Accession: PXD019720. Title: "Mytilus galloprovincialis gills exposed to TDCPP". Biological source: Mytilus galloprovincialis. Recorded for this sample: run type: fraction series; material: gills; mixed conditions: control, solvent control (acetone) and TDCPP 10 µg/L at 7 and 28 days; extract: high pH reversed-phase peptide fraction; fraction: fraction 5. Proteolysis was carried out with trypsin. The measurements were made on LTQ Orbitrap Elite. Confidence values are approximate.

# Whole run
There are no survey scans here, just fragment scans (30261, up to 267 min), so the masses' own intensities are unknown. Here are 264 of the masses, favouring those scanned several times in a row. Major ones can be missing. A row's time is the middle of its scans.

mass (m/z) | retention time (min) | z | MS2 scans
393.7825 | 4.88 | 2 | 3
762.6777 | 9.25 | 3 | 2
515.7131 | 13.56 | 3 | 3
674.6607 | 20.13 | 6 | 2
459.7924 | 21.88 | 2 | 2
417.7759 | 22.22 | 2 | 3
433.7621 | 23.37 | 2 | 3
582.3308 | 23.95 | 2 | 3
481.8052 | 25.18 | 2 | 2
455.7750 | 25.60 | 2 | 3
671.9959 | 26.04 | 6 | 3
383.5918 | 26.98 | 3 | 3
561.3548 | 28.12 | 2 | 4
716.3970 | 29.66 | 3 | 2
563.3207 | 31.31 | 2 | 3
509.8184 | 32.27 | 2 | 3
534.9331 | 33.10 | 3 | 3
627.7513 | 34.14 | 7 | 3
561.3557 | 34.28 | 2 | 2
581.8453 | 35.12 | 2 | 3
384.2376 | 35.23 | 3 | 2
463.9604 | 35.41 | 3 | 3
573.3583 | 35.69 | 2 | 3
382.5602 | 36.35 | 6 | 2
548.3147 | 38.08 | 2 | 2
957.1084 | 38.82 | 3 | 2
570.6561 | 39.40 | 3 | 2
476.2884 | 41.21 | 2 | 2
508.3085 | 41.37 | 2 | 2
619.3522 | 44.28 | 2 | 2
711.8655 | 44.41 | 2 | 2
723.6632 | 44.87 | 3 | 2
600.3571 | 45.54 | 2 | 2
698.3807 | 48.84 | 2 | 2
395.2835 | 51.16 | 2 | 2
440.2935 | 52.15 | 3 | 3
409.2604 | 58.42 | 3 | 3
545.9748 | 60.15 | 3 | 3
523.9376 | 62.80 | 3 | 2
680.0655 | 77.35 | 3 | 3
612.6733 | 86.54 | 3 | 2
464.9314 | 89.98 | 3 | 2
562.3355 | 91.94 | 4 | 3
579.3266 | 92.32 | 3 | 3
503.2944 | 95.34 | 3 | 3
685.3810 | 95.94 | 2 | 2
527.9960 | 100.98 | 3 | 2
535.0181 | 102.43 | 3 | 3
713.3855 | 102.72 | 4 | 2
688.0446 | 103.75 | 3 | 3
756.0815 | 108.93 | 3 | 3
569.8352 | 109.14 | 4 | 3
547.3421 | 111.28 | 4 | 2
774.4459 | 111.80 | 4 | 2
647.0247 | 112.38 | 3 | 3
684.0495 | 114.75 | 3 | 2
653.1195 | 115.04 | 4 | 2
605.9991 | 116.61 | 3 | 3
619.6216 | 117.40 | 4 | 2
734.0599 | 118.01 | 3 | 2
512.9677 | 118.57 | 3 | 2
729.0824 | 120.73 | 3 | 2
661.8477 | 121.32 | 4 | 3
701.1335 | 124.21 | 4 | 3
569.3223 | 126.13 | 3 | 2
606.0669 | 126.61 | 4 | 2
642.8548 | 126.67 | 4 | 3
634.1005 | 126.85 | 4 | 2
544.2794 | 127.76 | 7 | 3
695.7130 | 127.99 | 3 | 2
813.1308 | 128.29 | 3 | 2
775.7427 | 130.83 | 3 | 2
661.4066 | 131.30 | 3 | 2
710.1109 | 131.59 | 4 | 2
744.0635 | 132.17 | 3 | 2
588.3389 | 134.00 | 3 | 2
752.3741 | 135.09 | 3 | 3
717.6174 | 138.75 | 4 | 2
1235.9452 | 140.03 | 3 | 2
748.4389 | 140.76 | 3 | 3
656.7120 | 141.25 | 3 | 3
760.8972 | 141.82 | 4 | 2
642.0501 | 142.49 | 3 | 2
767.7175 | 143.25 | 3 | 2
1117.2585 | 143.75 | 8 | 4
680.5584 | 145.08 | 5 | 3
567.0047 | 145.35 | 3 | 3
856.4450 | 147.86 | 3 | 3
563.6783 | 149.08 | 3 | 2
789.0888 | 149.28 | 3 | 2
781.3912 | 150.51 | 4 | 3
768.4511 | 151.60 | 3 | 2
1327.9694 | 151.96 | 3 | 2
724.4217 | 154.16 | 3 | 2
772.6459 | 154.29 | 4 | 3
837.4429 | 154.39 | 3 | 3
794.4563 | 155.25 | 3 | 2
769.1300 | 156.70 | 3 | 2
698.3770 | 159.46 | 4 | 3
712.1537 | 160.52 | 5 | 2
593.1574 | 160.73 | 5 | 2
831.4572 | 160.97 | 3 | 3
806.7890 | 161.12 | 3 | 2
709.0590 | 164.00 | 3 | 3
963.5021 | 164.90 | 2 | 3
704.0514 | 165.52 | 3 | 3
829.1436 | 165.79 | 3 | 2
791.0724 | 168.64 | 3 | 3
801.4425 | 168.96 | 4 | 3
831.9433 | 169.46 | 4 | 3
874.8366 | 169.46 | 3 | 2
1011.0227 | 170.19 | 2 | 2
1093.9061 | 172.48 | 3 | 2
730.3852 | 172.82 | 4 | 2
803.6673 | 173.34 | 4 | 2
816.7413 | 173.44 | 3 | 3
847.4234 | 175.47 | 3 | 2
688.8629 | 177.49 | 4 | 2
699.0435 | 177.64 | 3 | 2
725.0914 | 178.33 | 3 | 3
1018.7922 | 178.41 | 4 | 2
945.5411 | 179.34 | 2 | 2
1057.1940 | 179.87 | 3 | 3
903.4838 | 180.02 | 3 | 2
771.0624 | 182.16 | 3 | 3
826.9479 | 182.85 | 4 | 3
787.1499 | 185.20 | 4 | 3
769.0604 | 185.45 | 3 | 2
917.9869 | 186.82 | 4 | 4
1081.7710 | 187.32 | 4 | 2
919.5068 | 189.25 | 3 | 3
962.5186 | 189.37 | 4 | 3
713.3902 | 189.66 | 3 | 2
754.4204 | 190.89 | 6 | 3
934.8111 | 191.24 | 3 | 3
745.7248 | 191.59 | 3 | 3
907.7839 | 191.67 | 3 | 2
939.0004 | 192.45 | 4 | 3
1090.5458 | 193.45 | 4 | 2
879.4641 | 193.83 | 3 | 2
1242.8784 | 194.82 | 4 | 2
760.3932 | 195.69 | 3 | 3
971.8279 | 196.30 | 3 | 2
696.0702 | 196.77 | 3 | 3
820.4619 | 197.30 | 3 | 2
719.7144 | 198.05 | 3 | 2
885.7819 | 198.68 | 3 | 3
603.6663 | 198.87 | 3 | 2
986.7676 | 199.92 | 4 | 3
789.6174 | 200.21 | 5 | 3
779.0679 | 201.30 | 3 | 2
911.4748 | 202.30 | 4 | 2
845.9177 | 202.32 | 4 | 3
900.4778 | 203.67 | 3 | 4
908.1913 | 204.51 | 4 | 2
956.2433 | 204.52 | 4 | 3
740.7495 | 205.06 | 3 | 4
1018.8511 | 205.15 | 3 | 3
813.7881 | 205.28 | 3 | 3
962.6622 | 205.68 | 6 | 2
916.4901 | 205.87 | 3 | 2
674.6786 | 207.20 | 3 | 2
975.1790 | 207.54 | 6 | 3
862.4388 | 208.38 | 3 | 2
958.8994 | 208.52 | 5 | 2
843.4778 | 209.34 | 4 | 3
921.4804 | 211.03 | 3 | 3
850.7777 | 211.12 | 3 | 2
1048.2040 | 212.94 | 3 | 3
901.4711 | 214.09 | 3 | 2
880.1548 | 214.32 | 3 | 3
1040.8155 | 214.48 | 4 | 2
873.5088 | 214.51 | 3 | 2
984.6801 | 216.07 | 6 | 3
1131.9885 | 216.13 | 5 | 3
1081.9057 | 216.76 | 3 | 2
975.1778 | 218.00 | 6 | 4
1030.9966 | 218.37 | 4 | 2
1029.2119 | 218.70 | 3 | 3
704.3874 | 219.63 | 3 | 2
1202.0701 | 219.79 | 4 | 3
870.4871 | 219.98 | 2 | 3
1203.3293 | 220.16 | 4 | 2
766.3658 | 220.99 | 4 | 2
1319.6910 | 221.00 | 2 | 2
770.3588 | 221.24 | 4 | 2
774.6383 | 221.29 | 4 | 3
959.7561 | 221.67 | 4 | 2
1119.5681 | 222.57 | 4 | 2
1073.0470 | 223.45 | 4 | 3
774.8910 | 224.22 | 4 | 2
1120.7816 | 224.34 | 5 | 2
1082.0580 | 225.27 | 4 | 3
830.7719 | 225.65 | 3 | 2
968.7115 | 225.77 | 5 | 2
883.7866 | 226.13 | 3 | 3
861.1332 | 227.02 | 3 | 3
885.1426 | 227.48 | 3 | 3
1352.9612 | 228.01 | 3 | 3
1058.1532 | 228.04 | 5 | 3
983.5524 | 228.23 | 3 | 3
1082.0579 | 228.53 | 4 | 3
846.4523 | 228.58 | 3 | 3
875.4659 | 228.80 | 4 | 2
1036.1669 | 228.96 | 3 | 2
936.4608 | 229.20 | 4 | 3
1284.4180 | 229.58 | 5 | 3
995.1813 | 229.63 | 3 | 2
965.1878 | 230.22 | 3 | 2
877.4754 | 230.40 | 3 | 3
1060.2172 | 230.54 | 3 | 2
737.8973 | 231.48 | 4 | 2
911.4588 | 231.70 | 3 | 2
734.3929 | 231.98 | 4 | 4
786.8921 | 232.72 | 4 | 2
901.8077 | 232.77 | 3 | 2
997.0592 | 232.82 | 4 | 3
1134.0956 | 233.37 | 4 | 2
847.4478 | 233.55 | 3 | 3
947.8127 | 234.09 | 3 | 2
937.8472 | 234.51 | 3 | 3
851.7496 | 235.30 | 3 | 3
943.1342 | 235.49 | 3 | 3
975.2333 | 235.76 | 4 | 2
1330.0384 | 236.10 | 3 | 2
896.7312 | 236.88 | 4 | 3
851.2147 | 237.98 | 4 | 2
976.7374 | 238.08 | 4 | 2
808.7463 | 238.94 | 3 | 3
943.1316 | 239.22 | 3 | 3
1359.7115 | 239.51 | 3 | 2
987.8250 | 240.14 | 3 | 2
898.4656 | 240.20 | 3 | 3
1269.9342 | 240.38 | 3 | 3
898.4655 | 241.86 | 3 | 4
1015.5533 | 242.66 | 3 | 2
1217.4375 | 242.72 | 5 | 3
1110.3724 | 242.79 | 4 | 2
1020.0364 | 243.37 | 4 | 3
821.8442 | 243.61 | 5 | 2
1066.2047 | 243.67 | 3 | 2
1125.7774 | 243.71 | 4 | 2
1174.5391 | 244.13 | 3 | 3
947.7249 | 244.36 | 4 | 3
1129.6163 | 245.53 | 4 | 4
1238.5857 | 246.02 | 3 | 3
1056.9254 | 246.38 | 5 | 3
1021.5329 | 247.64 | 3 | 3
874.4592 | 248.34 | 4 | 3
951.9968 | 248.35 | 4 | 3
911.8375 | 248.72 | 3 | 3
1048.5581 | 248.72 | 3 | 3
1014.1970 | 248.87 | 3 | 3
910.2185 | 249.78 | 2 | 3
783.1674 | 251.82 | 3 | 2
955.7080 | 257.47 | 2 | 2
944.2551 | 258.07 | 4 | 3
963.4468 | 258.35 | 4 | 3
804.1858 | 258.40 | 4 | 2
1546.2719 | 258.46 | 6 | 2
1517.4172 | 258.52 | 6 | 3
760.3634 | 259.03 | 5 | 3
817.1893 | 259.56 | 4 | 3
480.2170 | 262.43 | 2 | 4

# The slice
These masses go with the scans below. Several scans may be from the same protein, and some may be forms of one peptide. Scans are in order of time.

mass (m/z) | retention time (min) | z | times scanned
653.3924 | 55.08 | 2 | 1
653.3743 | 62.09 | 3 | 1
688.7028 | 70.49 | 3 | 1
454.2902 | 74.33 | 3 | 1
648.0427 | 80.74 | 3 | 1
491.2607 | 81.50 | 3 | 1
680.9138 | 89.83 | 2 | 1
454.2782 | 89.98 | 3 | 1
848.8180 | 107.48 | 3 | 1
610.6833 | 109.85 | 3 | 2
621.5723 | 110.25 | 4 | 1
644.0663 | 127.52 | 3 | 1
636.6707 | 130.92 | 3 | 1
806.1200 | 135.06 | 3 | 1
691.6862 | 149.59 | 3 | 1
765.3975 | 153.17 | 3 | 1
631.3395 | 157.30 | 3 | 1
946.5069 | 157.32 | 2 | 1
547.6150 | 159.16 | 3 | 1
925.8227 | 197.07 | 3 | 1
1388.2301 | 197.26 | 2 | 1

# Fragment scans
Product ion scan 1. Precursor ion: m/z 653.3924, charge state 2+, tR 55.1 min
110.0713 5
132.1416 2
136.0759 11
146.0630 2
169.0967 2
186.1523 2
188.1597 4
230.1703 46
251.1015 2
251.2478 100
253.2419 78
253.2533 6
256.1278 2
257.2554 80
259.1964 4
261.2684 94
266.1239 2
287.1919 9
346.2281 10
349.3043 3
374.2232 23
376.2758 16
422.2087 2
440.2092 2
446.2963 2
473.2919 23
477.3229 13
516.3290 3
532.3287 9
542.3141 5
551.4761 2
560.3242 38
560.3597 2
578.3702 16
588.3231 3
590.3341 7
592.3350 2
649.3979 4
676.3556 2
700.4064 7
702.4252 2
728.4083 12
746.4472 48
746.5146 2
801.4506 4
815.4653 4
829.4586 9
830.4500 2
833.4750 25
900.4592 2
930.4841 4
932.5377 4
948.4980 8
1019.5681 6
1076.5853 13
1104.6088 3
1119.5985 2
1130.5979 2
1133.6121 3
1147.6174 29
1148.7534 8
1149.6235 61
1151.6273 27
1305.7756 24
First choice: [+229.1629]-GSVSPATTK[+229.1629] (high, 99%)
Explained peaks: {"230.1703": "whole tag", "256.1278": "SPA internal", "259.1964": "a1", "287.1919": "b1", "346.2281": "a2", "374.2232": "b2", "376.2758": "y1", "473.2919": "b3", "477.3229": "y2", "532.3287": "a4", "542.3141": "b4-H2O", "560.3242": "b4", "560.3597": "y3-H2O", "578.3702": "y3", "728.4083": "b6", "829.4586": "b7", "1305.7756": "precursor"}

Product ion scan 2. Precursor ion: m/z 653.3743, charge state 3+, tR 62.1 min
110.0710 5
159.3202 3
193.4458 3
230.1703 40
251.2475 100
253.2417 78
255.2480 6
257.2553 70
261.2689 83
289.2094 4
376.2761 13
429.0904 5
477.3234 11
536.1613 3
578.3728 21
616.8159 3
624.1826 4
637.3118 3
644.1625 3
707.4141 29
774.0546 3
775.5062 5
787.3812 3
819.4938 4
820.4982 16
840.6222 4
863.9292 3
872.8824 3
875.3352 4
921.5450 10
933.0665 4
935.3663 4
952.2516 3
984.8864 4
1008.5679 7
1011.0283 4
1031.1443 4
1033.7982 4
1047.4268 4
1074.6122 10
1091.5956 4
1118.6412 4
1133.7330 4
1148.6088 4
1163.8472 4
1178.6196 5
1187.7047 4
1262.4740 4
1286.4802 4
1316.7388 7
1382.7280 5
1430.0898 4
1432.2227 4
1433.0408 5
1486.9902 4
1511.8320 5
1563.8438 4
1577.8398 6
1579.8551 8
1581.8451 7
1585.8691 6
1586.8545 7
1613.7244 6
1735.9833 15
First choice: [+229.1629]-SK[+229.1629]EM[+15.9949]STIETTK[+229.1629] (high, 99%)
Explained peaks: {"230.1703": "whole tag", "289.2094": "a1", "376.2761": "y1", "477.3234": "y2", "578.3728": "y3", "707.4141": "y4", "775.5062": "a3", "820.4982": "y5", "921.5450": "y6", "1187.7047": "b7-CH4SO", "1316.7388": "b8-CH4SO"}

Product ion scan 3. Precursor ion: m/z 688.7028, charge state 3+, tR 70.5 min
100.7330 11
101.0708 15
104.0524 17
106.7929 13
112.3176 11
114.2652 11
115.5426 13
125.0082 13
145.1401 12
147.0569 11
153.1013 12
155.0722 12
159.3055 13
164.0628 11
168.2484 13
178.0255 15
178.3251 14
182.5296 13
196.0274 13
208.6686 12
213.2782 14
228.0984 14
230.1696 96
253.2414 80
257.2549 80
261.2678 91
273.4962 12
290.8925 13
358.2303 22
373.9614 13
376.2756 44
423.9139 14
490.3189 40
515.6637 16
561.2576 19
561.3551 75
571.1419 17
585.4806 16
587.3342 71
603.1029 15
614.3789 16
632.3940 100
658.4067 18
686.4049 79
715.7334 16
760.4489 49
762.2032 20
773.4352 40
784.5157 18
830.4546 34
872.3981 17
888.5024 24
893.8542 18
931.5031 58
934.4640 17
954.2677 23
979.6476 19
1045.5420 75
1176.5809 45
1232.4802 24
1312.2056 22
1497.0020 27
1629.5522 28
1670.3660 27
First choice: [+229.1629]-QTQVSGTNMQQAANK[+229.1629] (high, 99%)
Explained peaks: {"101.0708": "imm Q", "104.0524": "imm M", "230.1696": "whole tag", "358.2303": "b1", "376.2756": "y1", "490.3189": "y2", "561.3551": "y3", "587.3342": "b3", "614.3789": "y4-H2O", "632.3940": "y4", "658.4067": "a4", "686.4049": "b4", "760.4489": "y5", "773.4352": "b5", "830.4546": "b6", "888.5024": "y6", "931.5031": "b7", "1045.5420": "b8", "1176.5809": "b9"}

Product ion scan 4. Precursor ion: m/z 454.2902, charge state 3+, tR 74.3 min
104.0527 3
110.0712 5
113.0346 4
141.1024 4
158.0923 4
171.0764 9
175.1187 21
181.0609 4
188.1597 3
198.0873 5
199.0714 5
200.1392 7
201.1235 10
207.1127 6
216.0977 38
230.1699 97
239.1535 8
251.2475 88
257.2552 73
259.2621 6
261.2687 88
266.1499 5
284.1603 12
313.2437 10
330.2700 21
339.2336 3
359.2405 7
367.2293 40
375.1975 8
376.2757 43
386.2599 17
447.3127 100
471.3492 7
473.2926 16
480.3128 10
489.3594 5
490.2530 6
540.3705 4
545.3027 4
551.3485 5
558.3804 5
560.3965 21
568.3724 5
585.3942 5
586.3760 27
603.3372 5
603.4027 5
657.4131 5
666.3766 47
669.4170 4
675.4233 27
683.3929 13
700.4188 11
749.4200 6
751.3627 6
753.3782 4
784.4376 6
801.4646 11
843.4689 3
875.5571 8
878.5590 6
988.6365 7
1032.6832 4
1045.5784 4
First choice: TNLK[+229.1629]DIAK[+229.1629] (high, 99%)
Explained peaks: {"198.0873": "b2-H2O", "199.0714": "b2-NH3", "216.0977": "b2", "230.1699": "whole tag", "376.2757": "y1", "447.3127": "y2", "560.3965": "y3", "585.3942": "NLK[+229.1629] internal", "586.3760": "LK[+229.1629]D internal", "657.4131": "y4-H2O", "669.4170": "b4-NH3", "675.4233": "y4", "700.4188": "NLK[+229.1629]D internal", "784.4376": "b5-NH3", "801.4646": "b5", "1032.6832": "y5"}

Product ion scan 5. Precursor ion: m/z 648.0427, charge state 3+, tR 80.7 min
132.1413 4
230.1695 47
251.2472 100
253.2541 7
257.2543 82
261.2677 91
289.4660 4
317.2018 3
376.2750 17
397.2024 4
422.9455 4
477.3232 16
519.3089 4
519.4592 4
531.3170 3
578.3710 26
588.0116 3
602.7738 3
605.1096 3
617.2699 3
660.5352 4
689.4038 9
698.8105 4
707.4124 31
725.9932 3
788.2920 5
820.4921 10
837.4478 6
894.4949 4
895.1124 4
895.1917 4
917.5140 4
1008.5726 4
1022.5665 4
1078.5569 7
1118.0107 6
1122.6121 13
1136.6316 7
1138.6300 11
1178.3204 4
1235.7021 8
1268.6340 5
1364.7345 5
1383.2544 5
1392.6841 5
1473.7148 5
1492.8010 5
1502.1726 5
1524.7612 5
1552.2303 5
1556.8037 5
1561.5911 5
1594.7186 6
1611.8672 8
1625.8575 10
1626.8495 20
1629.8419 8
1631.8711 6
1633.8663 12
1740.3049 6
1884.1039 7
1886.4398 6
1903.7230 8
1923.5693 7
Against scan 2, this peptide measures about 15.99 Da lighter. Shared peaks include that scan's y1, y2, y3, y4 and y5.
First choice: [+229.1629]-SK[+229.1629]EMSTIETTK[+229.1629] (high, 99%)
Explained peaks: {"230.1695": "whole tag", "317.2018": "b1", "376.2750": "y1", "477.3232": "y2", "578.3710": "y3", "689.4038": "y4-H2O", "707.4124": "y4", "820.4921": "y5", "917.5140": "b4-NH3", "1008.5726": "y7", "1122.6121": "b6", "1235.7021": "b7", "1364.7345": "b8"}

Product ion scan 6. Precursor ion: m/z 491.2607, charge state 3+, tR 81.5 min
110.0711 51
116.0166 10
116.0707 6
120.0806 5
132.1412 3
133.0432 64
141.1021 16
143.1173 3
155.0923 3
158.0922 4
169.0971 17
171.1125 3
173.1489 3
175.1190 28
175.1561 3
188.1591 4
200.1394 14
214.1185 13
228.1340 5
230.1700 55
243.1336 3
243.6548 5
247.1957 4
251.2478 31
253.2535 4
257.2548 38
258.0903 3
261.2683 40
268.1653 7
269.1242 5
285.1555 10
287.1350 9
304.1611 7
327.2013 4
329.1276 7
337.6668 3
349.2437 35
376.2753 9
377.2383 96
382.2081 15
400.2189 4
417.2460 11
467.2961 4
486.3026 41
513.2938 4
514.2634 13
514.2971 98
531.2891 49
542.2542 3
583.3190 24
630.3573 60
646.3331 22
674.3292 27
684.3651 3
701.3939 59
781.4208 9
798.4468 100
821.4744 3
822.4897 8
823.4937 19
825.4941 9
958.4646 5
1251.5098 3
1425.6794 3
First choice: [+229.1629]-FHC[+57.0215]PAVNIER (high, 99%)
Explained peaks: {"110.0711": "imm H", "120.0806": "imm F", "133.0432": "imm C(cam)", "141.1021": "PA-CO internal", "143.1173": "AV-CO internal", "158.0922": "y1-NH3", "169.0971": "PA internal", "171.1125": "AV internal", "175.1190": "y1", "200.1394": "NI-CO internal", "214.1185": "VN internal", "228.1340": "NI internal", "230.1700": "whole tag", "243.1336": "IE internal", "258.0903": "C[+57.0215]P internal", "268.1653": "PAV internal", "285.1555": "AVN internal", "287.1350": "y2-NH3", "304.1611": "y2", "327.2013": "VNI internal", "329.1276": "C[+57.0215]PA internal", "337.6668": "b3^2", "349.2437": "a1", "377.2383": "b1", "382.2081": "PAVN internal", "400.2189": "y3-NH3", "417.2460": "y3", "486.3026": "a2", "514.2634": "y4-NH3", "514.2971": "b2", "531.2891": "y4", "630.3573": "y5", "646.3331": "a3", "674.3292": "b3", "684.3651": "y6-NH3", "701.3939": "y6", "781.4208": "y7-NH3", "798.4468": "y7"}

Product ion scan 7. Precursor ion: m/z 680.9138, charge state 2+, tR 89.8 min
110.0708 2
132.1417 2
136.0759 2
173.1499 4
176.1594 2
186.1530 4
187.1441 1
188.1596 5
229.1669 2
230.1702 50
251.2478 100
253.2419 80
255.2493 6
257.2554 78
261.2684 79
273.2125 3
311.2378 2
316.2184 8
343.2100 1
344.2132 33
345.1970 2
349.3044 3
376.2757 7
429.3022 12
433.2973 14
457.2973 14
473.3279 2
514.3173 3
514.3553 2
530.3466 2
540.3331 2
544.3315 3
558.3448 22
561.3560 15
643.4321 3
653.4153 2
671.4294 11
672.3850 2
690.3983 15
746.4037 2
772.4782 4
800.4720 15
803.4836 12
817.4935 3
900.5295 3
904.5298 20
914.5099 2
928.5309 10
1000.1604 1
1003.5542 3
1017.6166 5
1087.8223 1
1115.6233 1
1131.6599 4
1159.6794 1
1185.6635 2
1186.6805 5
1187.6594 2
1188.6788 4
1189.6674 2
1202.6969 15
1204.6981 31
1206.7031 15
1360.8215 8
First choice: [+229.1629]-NITLEQGK[+229.1629] (high, 99%)
Explained peaks: {"230.1702": "whole tag", "316.2184": "a1", "344.2132": "b1", "376.2757": "y1", "429.3022": "a2", "433.2973": "y2", "457.2973": "b2", "530.3466": "a3", "540.3331": "b3-H2O", "544.3315": "y3-NH3", "558.3448": "b3", "561.3560": "y3", "643.4321": "a4", "653.4153": "b4-H2O", "671.4294": "b4", "672.3850": "y4-H2O", "690.3983": "y4", "772.4782": "a5", "800.4720": "b5", "803.4836": "y5", "900.5295": "a6", "904.5298": "y6", "928.5309": "b6", "1017.6166": "y7", "1360.8215": "precursor"}

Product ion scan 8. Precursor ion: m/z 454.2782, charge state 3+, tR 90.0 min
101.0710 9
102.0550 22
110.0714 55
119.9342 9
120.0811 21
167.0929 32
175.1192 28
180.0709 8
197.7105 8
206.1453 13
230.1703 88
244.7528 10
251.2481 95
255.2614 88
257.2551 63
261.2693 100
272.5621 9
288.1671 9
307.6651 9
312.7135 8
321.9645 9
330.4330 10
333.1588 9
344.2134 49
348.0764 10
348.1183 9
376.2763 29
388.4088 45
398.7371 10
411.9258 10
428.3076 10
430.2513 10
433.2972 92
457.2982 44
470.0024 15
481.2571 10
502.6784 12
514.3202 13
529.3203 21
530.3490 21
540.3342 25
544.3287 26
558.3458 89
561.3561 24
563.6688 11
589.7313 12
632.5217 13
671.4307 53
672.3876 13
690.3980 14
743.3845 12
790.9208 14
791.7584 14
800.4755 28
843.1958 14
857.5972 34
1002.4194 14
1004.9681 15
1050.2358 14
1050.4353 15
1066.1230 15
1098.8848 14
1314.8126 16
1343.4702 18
Same neutral mass as scan 7, at another charge and at about the same time. Shared peaks include scan 7's b2, b3, b4, b5, y1, y2, y3 and y4.
First choice: [+229.1629]-NITLEQGK[+229.1629] (high, 99%)
Explained peaks: {"101.0710": "imm Q", "102.0550": "imm E", "230.1703": "whole tag", "344.2134": "b1", "376.2763": "y1", "433.2972": "y2", "457.2982": "b2", "530.3490": "a3", "540.3342": "b3-H2O", "544.3287": "y3-NH3", "558.3458": "b3", "561.3561": "y3", "671.4307": "b4", "672.3876": "y4-H2O", "690.3980": "y4", "800.4755": "b5"}

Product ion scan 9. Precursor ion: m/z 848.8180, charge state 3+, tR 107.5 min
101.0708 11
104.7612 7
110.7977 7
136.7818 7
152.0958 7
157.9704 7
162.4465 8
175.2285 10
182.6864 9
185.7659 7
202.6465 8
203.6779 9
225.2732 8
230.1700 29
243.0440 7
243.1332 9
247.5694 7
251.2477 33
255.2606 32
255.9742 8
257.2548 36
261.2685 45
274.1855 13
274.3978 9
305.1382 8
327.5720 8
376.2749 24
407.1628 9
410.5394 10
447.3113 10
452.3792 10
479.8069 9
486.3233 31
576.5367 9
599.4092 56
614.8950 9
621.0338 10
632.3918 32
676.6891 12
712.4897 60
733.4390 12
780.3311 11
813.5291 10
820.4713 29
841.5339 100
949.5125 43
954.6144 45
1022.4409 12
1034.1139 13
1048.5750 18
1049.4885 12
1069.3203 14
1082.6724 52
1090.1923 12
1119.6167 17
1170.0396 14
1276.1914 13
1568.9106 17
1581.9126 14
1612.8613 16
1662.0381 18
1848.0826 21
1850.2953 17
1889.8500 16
First choice: K[+229.1629]QLLELQANSAAVESTGQAK[+229.1629] (high, 99%)
Explained peaks: {"101.0708": "imm Q", "230.1700": "whole tag", "243.1332": "LE internal", "376.2749": "y1", "447.3113": "y2", "486.3233": "b2", "599.4092": "b3", "632.3918": "y4", "712.4897": "b4", "733.4390": "y5", "820.4713": "y6", "841.5339": "b5", "949.5125": "y7", "954.6144": "b6", "1048.5750": "y8", "1082.6724": "b7", "1119.6167": "y9"}

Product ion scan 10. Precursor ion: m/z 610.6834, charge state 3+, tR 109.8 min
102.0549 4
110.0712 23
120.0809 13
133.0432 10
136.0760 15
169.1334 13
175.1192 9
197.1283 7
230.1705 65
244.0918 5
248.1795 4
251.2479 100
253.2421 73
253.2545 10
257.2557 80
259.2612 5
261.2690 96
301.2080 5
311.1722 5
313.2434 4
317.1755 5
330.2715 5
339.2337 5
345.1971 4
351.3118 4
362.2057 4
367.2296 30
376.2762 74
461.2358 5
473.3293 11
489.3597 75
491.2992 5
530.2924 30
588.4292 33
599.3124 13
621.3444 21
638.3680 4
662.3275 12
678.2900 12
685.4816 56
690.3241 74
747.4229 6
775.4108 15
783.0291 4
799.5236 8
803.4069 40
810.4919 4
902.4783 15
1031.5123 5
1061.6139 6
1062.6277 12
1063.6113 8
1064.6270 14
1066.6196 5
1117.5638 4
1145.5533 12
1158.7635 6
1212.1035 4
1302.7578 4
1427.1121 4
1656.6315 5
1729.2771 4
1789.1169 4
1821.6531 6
First choice: [+229.1629]-HYC[+57.0215]IVENPVLK[+229.1629] (high, 99%)
Explained peaks: {"102.0549": "imm E", "110.0712": "imm H", "133.0432": "imm C(cam)", "136.0760": "imm Y", "169.1334": "PV-CO internal", "197.1283": "PV internal", "230.1705": "whole tag", "244.0918": "EN internal", "311.1722": "NPV internal", "339.2337": "a1", "367.2296": "b1", "376.2762": "y1", "489.3597": "y2", "530.2924": "b2", "588.4292": "y3", "662.3275": "a3", "685.4816": "y4", "690.3241": "b3", "775.4108": "a4", "799.5236": "y5", "803.4069": "b4", "902.4783": "b5", "1031.5123": "b6", "1117.5638": "a7", "1145.5533": "b7"}

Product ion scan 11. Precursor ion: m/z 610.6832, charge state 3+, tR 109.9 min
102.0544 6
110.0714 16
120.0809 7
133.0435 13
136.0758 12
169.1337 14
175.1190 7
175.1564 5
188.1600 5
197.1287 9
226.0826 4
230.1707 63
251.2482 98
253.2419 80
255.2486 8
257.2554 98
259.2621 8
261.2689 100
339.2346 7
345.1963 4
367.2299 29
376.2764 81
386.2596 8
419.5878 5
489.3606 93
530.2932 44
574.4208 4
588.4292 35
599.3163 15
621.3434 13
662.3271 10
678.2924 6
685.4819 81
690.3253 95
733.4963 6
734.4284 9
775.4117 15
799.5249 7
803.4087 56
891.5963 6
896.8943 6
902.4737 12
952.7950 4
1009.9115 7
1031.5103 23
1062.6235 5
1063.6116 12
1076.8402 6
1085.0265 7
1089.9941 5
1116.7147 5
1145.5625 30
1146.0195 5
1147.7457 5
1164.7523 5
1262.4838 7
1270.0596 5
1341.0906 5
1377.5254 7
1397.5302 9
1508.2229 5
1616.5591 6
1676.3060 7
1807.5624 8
The same precursor as scan 10 and at about the same time. Recurring here: that scan's b5, b6, b7, y1, y2, y3, y4 and y5.
First choice: [+229.1629]-HYC[+57.0215]IVENPVLK[+229.1629] (high, 99%)
Explained peaks: {"102.0544": "imm E", "110.0714": "imm H", "133.0435": "imm C(cam)", "136.0758": "imm Y", "169.1337": "PV-CO internal", "197.1287": "PV internal", "230.1707": "whole tag", "339.2346": "a1", "367.2299": "b1", "376.2764": "y1", "489.3606": "y2", "530.2932": "b2", "588.4292": "y3", "662.3271": "a3", "685.4819": "y4", "690.3253": "b3", "775.4117": "a4", "799.5249": "y5", "803.4087": "b4", "902.4737": "b5", "1031.5103": "b6", "1145.5625": "b7"}

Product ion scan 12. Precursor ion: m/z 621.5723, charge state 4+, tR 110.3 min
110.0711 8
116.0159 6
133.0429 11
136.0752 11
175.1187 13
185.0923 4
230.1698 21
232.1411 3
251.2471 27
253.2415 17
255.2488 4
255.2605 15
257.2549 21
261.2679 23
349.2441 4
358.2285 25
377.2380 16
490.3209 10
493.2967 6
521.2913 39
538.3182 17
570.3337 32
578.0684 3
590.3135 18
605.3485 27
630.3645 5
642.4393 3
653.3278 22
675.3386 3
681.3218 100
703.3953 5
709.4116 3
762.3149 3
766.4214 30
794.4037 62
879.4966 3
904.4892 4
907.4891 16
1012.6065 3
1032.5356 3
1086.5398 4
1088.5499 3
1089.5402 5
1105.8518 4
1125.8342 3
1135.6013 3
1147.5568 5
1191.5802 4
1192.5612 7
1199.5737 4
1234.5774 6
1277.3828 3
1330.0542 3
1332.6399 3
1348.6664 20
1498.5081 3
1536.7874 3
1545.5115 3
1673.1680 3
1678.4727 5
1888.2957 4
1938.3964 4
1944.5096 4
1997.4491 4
First choice: [+229.1629]-QYC[+57.0215]IILDPSDEHGRPQLGR (high, 99%)
Explained peaks: {"110.0711": "imm H", "133.0429": "imm C(cam)", "136.0752": "imm Y", "175.1187": "y1", "185.0923": "PS internal", "230.1698": "whole tag", "232.1411": "y2", "358.2285": "b1", "493.2967": "a2", "521.2913": "b2", "570.3337": "y5", "653.3278": "a3", "681.3218": "b3", "709.4116": "y6-NH3", "794.4037": "b4", "879.4966": "a5", "907.4891": "b5", "1032.5356": "y9-NH3", "1135.6013": "b7", "1147.5568": "y10-NH3", "1348.6664": "y12"}

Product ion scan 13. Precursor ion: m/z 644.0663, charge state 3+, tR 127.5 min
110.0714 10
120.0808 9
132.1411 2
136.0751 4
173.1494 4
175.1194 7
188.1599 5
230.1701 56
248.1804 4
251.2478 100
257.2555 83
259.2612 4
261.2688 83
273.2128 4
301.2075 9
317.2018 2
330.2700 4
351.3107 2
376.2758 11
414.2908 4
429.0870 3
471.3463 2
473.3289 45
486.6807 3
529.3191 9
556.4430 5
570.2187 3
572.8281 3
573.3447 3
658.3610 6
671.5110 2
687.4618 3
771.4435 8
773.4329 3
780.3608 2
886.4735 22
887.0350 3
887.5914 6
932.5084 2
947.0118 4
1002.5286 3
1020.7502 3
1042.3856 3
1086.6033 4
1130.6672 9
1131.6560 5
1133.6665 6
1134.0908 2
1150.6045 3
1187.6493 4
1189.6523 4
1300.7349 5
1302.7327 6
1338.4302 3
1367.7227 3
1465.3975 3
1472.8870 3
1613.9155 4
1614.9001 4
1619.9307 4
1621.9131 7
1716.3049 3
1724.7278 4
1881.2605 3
First choice: [+229.1629]-ALDELDK[+229.1629]TIPK[+229.1629] (high, 99%)
Explained peaks: {"230.1701": "whole tag", "273.2128": "a1", "301.2075": "b1", "376.2758": "y1", "414.2908": "b2", "473.3289": "y2", "529.3191": "b3", "658.3610": "b4", "687.4618": "y4", "771.4435": "b5", "886.4735": "b6"}

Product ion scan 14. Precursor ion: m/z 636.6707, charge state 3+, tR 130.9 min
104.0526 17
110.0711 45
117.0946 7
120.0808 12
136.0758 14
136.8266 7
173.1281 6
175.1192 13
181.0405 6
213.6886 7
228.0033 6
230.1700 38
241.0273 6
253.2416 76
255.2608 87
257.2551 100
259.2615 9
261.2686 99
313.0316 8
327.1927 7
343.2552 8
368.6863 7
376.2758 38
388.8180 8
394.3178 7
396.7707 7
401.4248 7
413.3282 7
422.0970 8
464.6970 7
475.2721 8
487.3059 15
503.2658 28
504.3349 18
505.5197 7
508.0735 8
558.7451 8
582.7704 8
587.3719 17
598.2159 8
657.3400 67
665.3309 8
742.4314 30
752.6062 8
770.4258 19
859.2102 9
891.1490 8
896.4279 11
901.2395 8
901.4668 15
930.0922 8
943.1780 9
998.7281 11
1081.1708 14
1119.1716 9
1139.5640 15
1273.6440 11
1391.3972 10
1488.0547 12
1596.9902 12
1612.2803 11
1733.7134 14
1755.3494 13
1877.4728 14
First choice: [+229.1629]-DASPGIMQDLM[+15.9949]QK[+229.1629] (fairly high, 90%); alternatively [+229.1629]-DASPGIM[+15.9949]QDLMQK[+229.1629] (very low, 5%)
Positional isomers that this scan does not fully resolve.
Explained peaks, assuming the first: {"104.0526": "imm M", "230.1700": "whole tag", "376.2758": "y1", "475.2721": "a3", "487.3059": "y2-NH3", "503.2658": "b3", "504.3349": "y2", "587.3719": "y3-CH4SO", "657.3400": "b5", "742.4314": "a6", "770.4258": "b6", "901.4668": "b7"}

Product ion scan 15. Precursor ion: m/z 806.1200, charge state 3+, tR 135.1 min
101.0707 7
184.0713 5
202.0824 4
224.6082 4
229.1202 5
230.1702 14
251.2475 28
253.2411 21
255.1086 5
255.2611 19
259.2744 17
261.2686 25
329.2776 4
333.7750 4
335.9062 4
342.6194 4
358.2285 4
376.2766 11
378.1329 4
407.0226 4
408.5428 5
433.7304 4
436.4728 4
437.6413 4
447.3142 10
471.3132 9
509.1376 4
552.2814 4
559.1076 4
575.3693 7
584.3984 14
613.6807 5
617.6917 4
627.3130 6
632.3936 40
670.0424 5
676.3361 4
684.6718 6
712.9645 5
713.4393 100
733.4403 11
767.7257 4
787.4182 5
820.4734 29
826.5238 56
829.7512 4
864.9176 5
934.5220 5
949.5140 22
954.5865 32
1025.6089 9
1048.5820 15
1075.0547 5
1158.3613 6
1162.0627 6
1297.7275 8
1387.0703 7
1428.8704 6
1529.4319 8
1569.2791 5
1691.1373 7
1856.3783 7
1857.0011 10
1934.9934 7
Against scan 9, the neutral mass is about 128.09 Da lighter. The peaks in common include that scan's y1, y2, y4, y5, y6, y7 and y8. Shifted by that mass: that scan's b2 to 358.2285 (b1 here), b3 to 471.3132 (b2 here), b4 to 584.3984 (b3 here), b5 to 713.4393 (b4 here), b6 to 826.5238 (b5 here).
First choice: [+229.1629]-QLLELQANSAAVESTGQAK[+229.1629] (high, 99%)
Explained peaks: {"101.0707": "imm Q", "184.0713": "NS-H2O internal", "202.0824": "NS internal", "229.1202": "VE internal", "230.1702": "whole tag", "358.2285": "b1", "376.2766": "y1", "447.3142": "y2", "471.3132": "b2", "575.3693": "y3", "584.3984": "b3", "632.3936": "y4", "713.4393": "b4", "733.4403": "y5", "820.4734": "y6", "826.5238": "b5", "949.5140": "y7", "954.5865": "b6", "1048.5820": "y8", "1297.7275": "b10"}

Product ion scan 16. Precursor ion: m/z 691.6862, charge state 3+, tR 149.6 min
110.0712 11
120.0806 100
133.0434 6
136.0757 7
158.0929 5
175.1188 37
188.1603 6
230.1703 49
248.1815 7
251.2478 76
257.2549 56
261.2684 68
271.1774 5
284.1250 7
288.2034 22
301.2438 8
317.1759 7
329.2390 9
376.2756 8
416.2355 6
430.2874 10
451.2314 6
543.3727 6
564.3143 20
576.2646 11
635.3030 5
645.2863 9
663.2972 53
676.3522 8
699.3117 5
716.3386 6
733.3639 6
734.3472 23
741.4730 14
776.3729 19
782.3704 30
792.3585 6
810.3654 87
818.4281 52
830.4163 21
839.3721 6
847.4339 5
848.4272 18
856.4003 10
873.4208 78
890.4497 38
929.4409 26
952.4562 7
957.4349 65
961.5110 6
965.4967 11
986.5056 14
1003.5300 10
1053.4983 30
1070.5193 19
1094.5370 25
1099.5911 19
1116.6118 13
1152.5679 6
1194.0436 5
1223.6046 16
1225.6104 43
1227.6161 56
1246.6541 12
First choice: [+229.1629]-GEC[+57.0215]SFFLLPGERFER (high, 99%)
Explained peaks: {"120.0806": "imm F", "133.0434": "imm C(cam)", "158.0929": "y1-NH3", "175.1188": "y1", "230.1703": "whole tag", "284.1250": "PGE internal", "416.2355": "b2", "451.2314": "y3", "576.2646": "b3", "635.3030": "a4", "645.2863": "b4-H2O", "663.2972": "b4", "716.3386": "PGERFE internal", "776.3729": "y6-NH3", "782.3704": "a5", "792.3585": "b5-H2O", "810.3654": "b5", "873.4208": "y7-NH3", "890.4497": "y7", "929.4409": "a6", "957.4349": "b6", "986.5056": "y8-NH3", "1003.5300": "y8", "1070.5193": "b7", "1099.5911": "y9-NH3", "1116.6118": "y9", "1246.6541": "y10-NH3"}

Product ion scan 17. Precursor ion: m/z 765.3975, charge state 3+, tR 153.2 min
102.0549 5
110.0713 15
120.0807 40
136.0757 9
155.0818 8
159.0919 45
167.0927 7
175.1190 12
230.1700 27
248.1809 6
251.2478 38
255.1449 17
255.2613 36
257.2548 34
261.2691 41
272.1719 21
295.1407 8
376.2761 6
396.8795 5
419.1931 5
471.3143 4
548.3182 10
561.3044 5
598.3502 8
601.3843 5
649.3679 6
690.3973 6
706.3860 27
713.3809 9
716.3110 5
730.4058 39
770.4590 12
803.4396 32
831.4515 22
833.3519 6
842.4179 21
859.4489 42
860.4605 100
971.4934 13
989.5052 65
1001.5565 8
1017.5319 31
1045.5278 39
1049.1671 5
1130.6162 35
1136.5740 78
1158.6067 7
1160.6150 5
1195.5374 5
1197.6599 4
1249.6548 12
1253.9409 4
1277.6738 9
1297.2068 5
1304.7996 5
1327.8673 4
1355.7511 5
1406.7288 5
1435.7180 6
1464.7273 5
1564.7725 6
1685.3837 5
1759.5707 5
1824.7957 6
First choice: [+229.1629]-RTAGDEWLFEGPGTYIPR (high, 99%)
Explained peaks: {"102.0549": "imm E", "120.0807": "imm F", "136.0757": "imm Y", "155.0818": "GP internal", "159.0919": "imm W", "175.1190": "y1", "230.1700": "whole tag", "255.1449": "y2-NH3", "272.1719": "y2", "419.1931": "PGTY internal", "548.3182": "y4", "598.3502": "b4-NH3", "649.3679": "y5", "706.3860": "y6", "713.3809": "b5-NH3", "730.4058": "b5", "803.4396": "y7", "831.4515": "a6", "842.4179": "b6-NH3", "859.4489": "b6", "860.4605": "y8", "971.4934": "y9-H2O", "989.5052": "y9", "1017.5319": "a7", "1045.5278": "b7", "1130.6162": "a8", "1136.5740": "y10", "1158.6067": "b8", "1249.6548": "y11", "1564.7725": "y13"}

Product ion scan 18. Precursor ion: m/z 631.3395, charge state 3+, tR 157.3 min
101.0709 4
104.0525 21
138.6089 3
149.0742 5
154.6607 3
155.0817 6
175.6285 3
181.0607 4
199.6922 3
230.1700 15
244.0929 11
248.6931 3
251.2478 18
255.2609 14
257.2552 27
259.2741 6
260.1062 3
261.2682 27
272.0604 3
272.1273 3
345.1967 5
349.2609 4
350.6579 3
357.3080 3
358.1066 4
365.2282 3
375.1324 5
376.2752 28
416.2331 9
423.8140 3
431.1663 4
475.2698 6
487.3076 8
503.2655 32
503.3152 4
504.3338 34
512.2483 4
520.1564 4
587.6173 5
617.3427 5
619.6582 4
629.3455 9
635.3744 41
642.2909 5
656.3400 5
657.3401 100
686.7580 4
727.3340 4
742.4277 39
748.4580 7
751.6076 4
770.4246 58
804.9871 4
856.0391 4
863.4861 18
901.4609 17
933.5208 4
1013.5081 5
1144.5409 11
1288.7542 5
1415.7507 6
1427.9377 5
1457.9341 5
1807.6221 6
Compared with scan 14, the neutral mass is about 15.99 Da lighter. The peaks in common include that scan's b3, b5, b6, b7, y1 and y2.
First choice: [+229.1629]-DASPGIMQDLMQK[+229.1629] (high, 99%)
Explained peaks: {"101.0709": "imm Q", "104.0525": "imm M", "155.0817": "PG internal", "230.1700": "whole tag", "244.0929": "QD internal", "260.1062": "MQ internal", "345.1967": "b1", "375.1324": "MQD internal", "376.2752": "y1", "416.2331": "b2", "475.2698": "a3", "487.3076": "y2-NH3", "503.2655": "b3", "504.3338": "y2", "629.3455": "a5", "635.3744": "y3", "642.2909": "PGIMQD internal", "657.3401": "b5", "742.4277": "a6", "748.4580": "y4", "770.4246": "b6", "863.4861": "y5", "901.4609": "b7", "1144.5409": "b9"}

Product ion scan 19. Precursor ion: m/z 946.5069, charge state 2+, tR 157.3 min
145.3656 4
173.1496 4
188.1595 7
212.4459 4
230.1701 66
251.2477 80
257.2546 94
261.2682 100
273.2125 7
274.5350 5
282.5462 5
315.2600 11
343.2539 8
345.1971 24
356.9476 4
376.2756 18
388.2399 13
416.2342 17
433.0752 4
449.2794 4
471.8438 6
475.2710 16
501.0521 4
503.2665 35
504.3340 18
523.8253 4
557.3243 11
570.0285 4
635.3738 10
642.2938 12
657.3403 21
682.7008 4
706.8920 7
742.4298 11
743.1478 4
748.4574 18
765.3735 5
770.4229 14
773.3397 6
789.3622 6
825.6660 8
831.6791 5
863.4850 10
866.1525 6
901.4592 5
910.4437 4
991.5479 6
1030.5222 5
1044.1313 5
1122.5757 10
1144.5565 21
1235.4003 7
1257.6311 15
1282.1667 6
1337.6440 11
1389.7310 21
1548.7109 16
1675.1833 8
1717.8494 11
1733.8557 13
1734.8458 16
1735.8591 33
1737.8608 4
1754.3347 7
The same neutral mass as scan 18, in a different charge state and at about the same time. Recurring here: that scan's b6, b7, b9, y1, y2, y3, y4 and y5.
First choice: [+229.1629]-DASPGIMQDLMQK[+229.1629] (high, 99%)
Explained peaks: {"230.1701": "whole tag", "345.1971": "b1", "376.2756": "y1", "388.2399": "a2", "416.2342": "b2", "475.2710": "a3", "503.2665": "b3", "504.3340": "y2", "635.3738": "y3", "642.2938": "PGIMQD internal", "657.3403": "b5", "742.4298": "a6", "748.4574": "y4", "770.4229": "b6", "863.4850": "y5", "901.4592": "b7", "991.5479": "y6", "1122.5757": "y7", "1144.5565": "b9", "1257.6311": "b10", "1389.7310": "y10"}

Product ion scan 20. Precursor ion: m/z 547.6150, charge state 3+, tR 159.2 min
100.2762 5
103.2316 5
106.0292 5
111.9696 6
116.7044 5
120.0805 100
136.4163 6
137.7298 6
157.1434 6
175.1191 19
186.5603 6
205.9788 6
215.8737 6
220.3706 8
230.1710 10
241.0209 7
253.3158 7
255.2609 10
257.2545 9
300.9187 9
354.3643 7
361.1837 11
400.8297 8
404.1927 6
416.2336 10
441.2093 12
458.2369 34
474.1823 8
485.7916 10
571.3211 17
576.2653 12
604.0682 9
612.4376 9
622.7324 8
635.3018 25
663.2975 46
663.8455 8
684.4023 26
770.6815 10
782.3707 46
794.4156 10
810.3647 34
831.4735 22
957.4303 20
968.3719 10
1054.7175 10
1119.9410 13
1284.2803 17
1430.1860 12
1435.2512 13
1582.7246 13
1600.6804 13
Relative to scan 16, this peptide measures about 432.21 Da lighter. Recurring here: scan 16's b2, b3, b4, b5, b6 and y1. Shifted by that mass: scan 16's y7 to 458.2369 (y4 here), y8 to 571.3211 (y5 here), y9 to 684.4023 (y6 here).
First choice: [+229.1629]-GEC[+57.0215]SFFLLPGER (high, 99%)
Explained peaks: {"120.0805": "imm F", "175.1191": "y1", "230.1710": "whole tag", "361.1837": "y3", "416.2336": "b2", "441.2093": "y4-NH3", "458.2369": "y4", "571.3211": "y5", "576.2653": "b3", "635.3018": "a4", "663.2975": "b4", "684.4023": "y6", "782.3707": "a5", "810.3647": "b5", "831.4735": "y7", "957.4303": "b6"}

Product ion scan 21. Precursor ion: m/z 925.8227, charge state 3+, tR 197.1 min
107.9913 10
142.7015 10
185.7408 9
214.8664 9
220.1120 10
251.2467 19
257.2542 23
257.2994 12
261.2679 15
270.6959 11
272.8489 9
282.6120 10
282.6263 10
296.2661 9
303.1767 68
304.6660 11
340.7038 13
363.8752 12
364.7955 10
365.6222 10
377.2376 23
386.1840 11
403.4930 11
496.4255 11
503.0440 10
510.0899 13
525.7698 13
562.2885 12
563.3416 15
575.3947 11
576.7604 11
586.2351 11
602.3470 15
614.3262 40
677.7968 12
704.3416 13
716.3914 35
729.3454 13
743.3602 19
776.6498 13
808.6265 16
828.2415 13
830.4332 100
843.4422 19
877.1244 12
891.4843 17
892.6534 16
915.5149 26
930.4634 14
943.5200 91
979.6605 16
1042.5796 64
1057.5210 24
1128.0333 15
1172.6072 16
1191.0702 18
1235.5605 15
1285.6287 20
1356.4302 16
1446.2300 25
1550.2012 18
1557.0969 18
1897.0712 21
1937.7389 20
First choice: [+229.1629]-FPQNNLVFTSIDIQSVEPVDQR (high, 99%)
Explained peaks: {"303.1767": "y2", "377.2376": "b1", "602.3470": "b3", "614.3262": "y5", "716.3914": "b4", "743.3602": "y6", "830.4332": "b5", "943.5200": "b6", "1042.5796": "b7", "1057.5210": "y9", "1172.6072": "b8-NH3", "1285.6287": "y11"}

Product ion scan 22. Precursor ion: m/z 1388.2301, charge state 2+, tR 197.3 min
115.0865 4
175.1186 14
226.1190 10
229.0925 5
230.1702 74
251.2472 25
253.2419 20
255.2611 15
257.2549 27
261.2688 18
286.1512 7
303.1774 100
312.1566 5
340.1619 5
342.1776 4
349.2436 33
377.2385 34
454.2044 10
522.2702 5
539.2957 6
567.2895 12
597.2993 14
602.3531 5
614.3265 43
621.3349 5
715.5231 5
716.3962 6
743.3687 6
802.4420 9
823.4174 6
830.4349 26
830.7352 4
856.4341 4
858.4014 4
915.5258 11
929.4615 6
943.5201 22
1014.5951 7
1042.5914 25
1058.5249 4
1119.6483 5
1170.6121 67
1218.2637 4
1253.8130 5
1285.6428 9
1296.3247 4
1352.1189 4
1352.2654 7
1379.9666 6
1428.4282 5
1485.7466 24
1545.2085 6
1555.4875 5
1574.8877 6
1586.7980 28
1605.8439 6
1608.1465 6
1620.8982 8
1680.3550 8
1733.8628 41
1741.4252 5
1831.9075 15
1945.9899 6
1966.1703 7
Same neutral mass as scan 21, at another charge and at about the same time. Recurring here: that scan's b4, b5, b6, b7, y2, y5, y6 and y11.
First choice: [+229.1629]-FPQNNLVFTSIDIQSVEPVDQR (high, 99%)
Explained peaks: {"175.1186": "y1", "226.1190": "PQ internal", "229.0925": "NN internal", "230.1702": "whole tag", "286.1512": "y2-NH3", "303.1774": "y2", "312.1566": "PVD internal", "340.1619": "PQN internal", "342.1776": "NNL internal", "349.2436": "a1", "377.2385": "b1", "454.2044": "PQNN internal", "567.2895": "PQNNL internal", "597.2993": "y5-NH3", "602.3531": "b3", "614.3265": "y5", "716.3962": "b4", "743.3687": "y6", "802.4420": "a5", "830.4349": "b5", "915.5258": "a6", "929.4615": "y8", "943.5201": "b6", "1014.5951": "a7", "1042.5914": "b7", "1170.6121": "y10", "1285.6428": "y11", "1485.7466": "y13", "1586.7980": "y14", "1605.8439": "b12", "1733.8628": "y15"}

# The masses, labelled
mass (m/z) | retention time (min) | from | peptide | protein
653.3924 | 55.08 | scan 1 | [+229.1629]-GSVSPATTK[+229.1629] | Aldehyde dehydrogenase domain-containing protein (A0A8B6EUV2)
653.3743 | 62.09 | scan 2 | [+229.1629]-SK[+229.1629]EM[+15.9949]STIETTK[+229.1629] | Major vault protein (A0A8B6C847)
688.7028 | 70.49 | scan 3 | [+229.1629]-QTQVSGTNMQQAANK[+229.1629] | Rho GTPase-activating protein 17/44 (A0A8B6CSD0)
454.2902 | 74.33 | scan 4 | TNLK[+229.1629]DIAK[+229.1629] | Aldehyde dehydrogenase domain-containing protein (A0A8B6EUV2)
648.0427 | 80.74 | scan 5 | [+229.1629]-SK[+229.1629]EMSTIETTK[+229.1629] | Major vault protein (A0A8B6C847)
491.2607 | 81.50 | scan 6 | [+229.1629]-FHC[+57.0215]PAVNIER | Large ribosomal subunit protein uL15 (A0A8B6G5G8)
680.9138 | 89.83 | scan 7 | [+229.1629]-NITLEQGK[+229.1629] | Aldehyde dehydrogenase domain-containing protein (A0A8B6EUV2)
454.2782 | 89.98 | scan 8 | [+229.1629]-NITLEQGK[+229.1629] | Aldehyde dehydrogenase domain-containing protein (A0A8B6EUV2)
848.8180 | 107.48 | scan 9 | K[+229.1629]QLLELQANSAAVESTGQAK[+229.1629] | Major vault protein (A0A8B6C847)
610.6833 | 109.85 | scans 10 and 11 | [+229.1629]-HYC[+57.0215]IVENPVLK[+229.1629] | a variant or close relative of Major vault protein (A0A8B6C847)
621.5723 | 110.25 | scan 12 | [+229.1629]-QYC[+57.0215]IILDPSDEHGRPQLGR | Major vault protein (A0A8B6C847)
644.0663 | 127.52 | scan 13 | [+229.1629]-ALDELDK[+229.1629]TIPK[+229.1629] | Rho GTPase-activating protein 17/44 (A0A8B6CSD0)
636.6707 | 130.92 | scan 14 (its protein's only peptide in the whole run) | [+229.1629]-DASPGIMQDLM[+15.9949]QK[+229.1629] (site uncertain) | UspA domain-containing protein (A0A8B6H6V5) (rests on one peptide)
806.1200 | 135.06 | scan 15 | [+229.1629]-QLLELQANSAAVESTGQAK[+229.1629] | Major vault protein (A0A8B6C847)
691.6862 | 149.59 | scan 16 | [+229.1629]-GEC[+57.0215]SFFLLPGERFER | Major vault protein (A0A8B6C847)
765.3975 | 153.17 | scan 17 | [+229.1629]-RTAGDEWLFEGPGTYIPR | Major vault protein (A0A8B6C847)
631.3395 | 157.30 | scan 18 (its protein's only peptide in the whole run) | [+229.1629]-DASPGIMQDLMQK[+229.1629] | UspA domain-containing protein (A0A8B6H6V5) (rests on one peptide)
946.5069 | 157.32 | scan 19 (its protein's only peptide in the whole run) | [+229.1629]-DASPGIMQDLMQK[+229.1629] | UspA domain-containing protein (A0A8B6H6V5) (rests on one peptide)
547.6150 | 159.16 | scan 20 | [+229.1629]-GEC[+57.0215]SFFLLPGER | Major vault protein (A0A8B6C847)
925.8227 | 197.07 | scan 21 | [+229.1629]-FPQNNLVFTSIDIQSVEPVDQR | Major vault protein (A0A8B6C847)
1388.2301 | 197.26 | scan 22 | [+229.1629]-FPQNNLVFTSIDIQSVEPVDQR | Major vault protein (A0A8B6C847)

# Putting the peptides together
- Scans 1, 4, 7 and 8: 3 peptides of Aldehyde dehydrogenase domain-containing protein (MGAL_10B070901, A0A8B6EUV2). These scans cover residues 25-33 and 106-121 of its 136 residues.
- Scans 2, 5, 9, 10, 11, 12, 15, 16, 17, 20, 21 and 22: 9 peptides of Major vault protein (MGAL_10B062589, A0A8B6C847) or of its close relatives.
- Scans 3 and 13: 2 peptides of Rho GTPase-activating protein 17/44 (MGAL_10B048851, A0A8B6CSD0). These scans cover residues 167-181 and 235-245 of its 385 residues.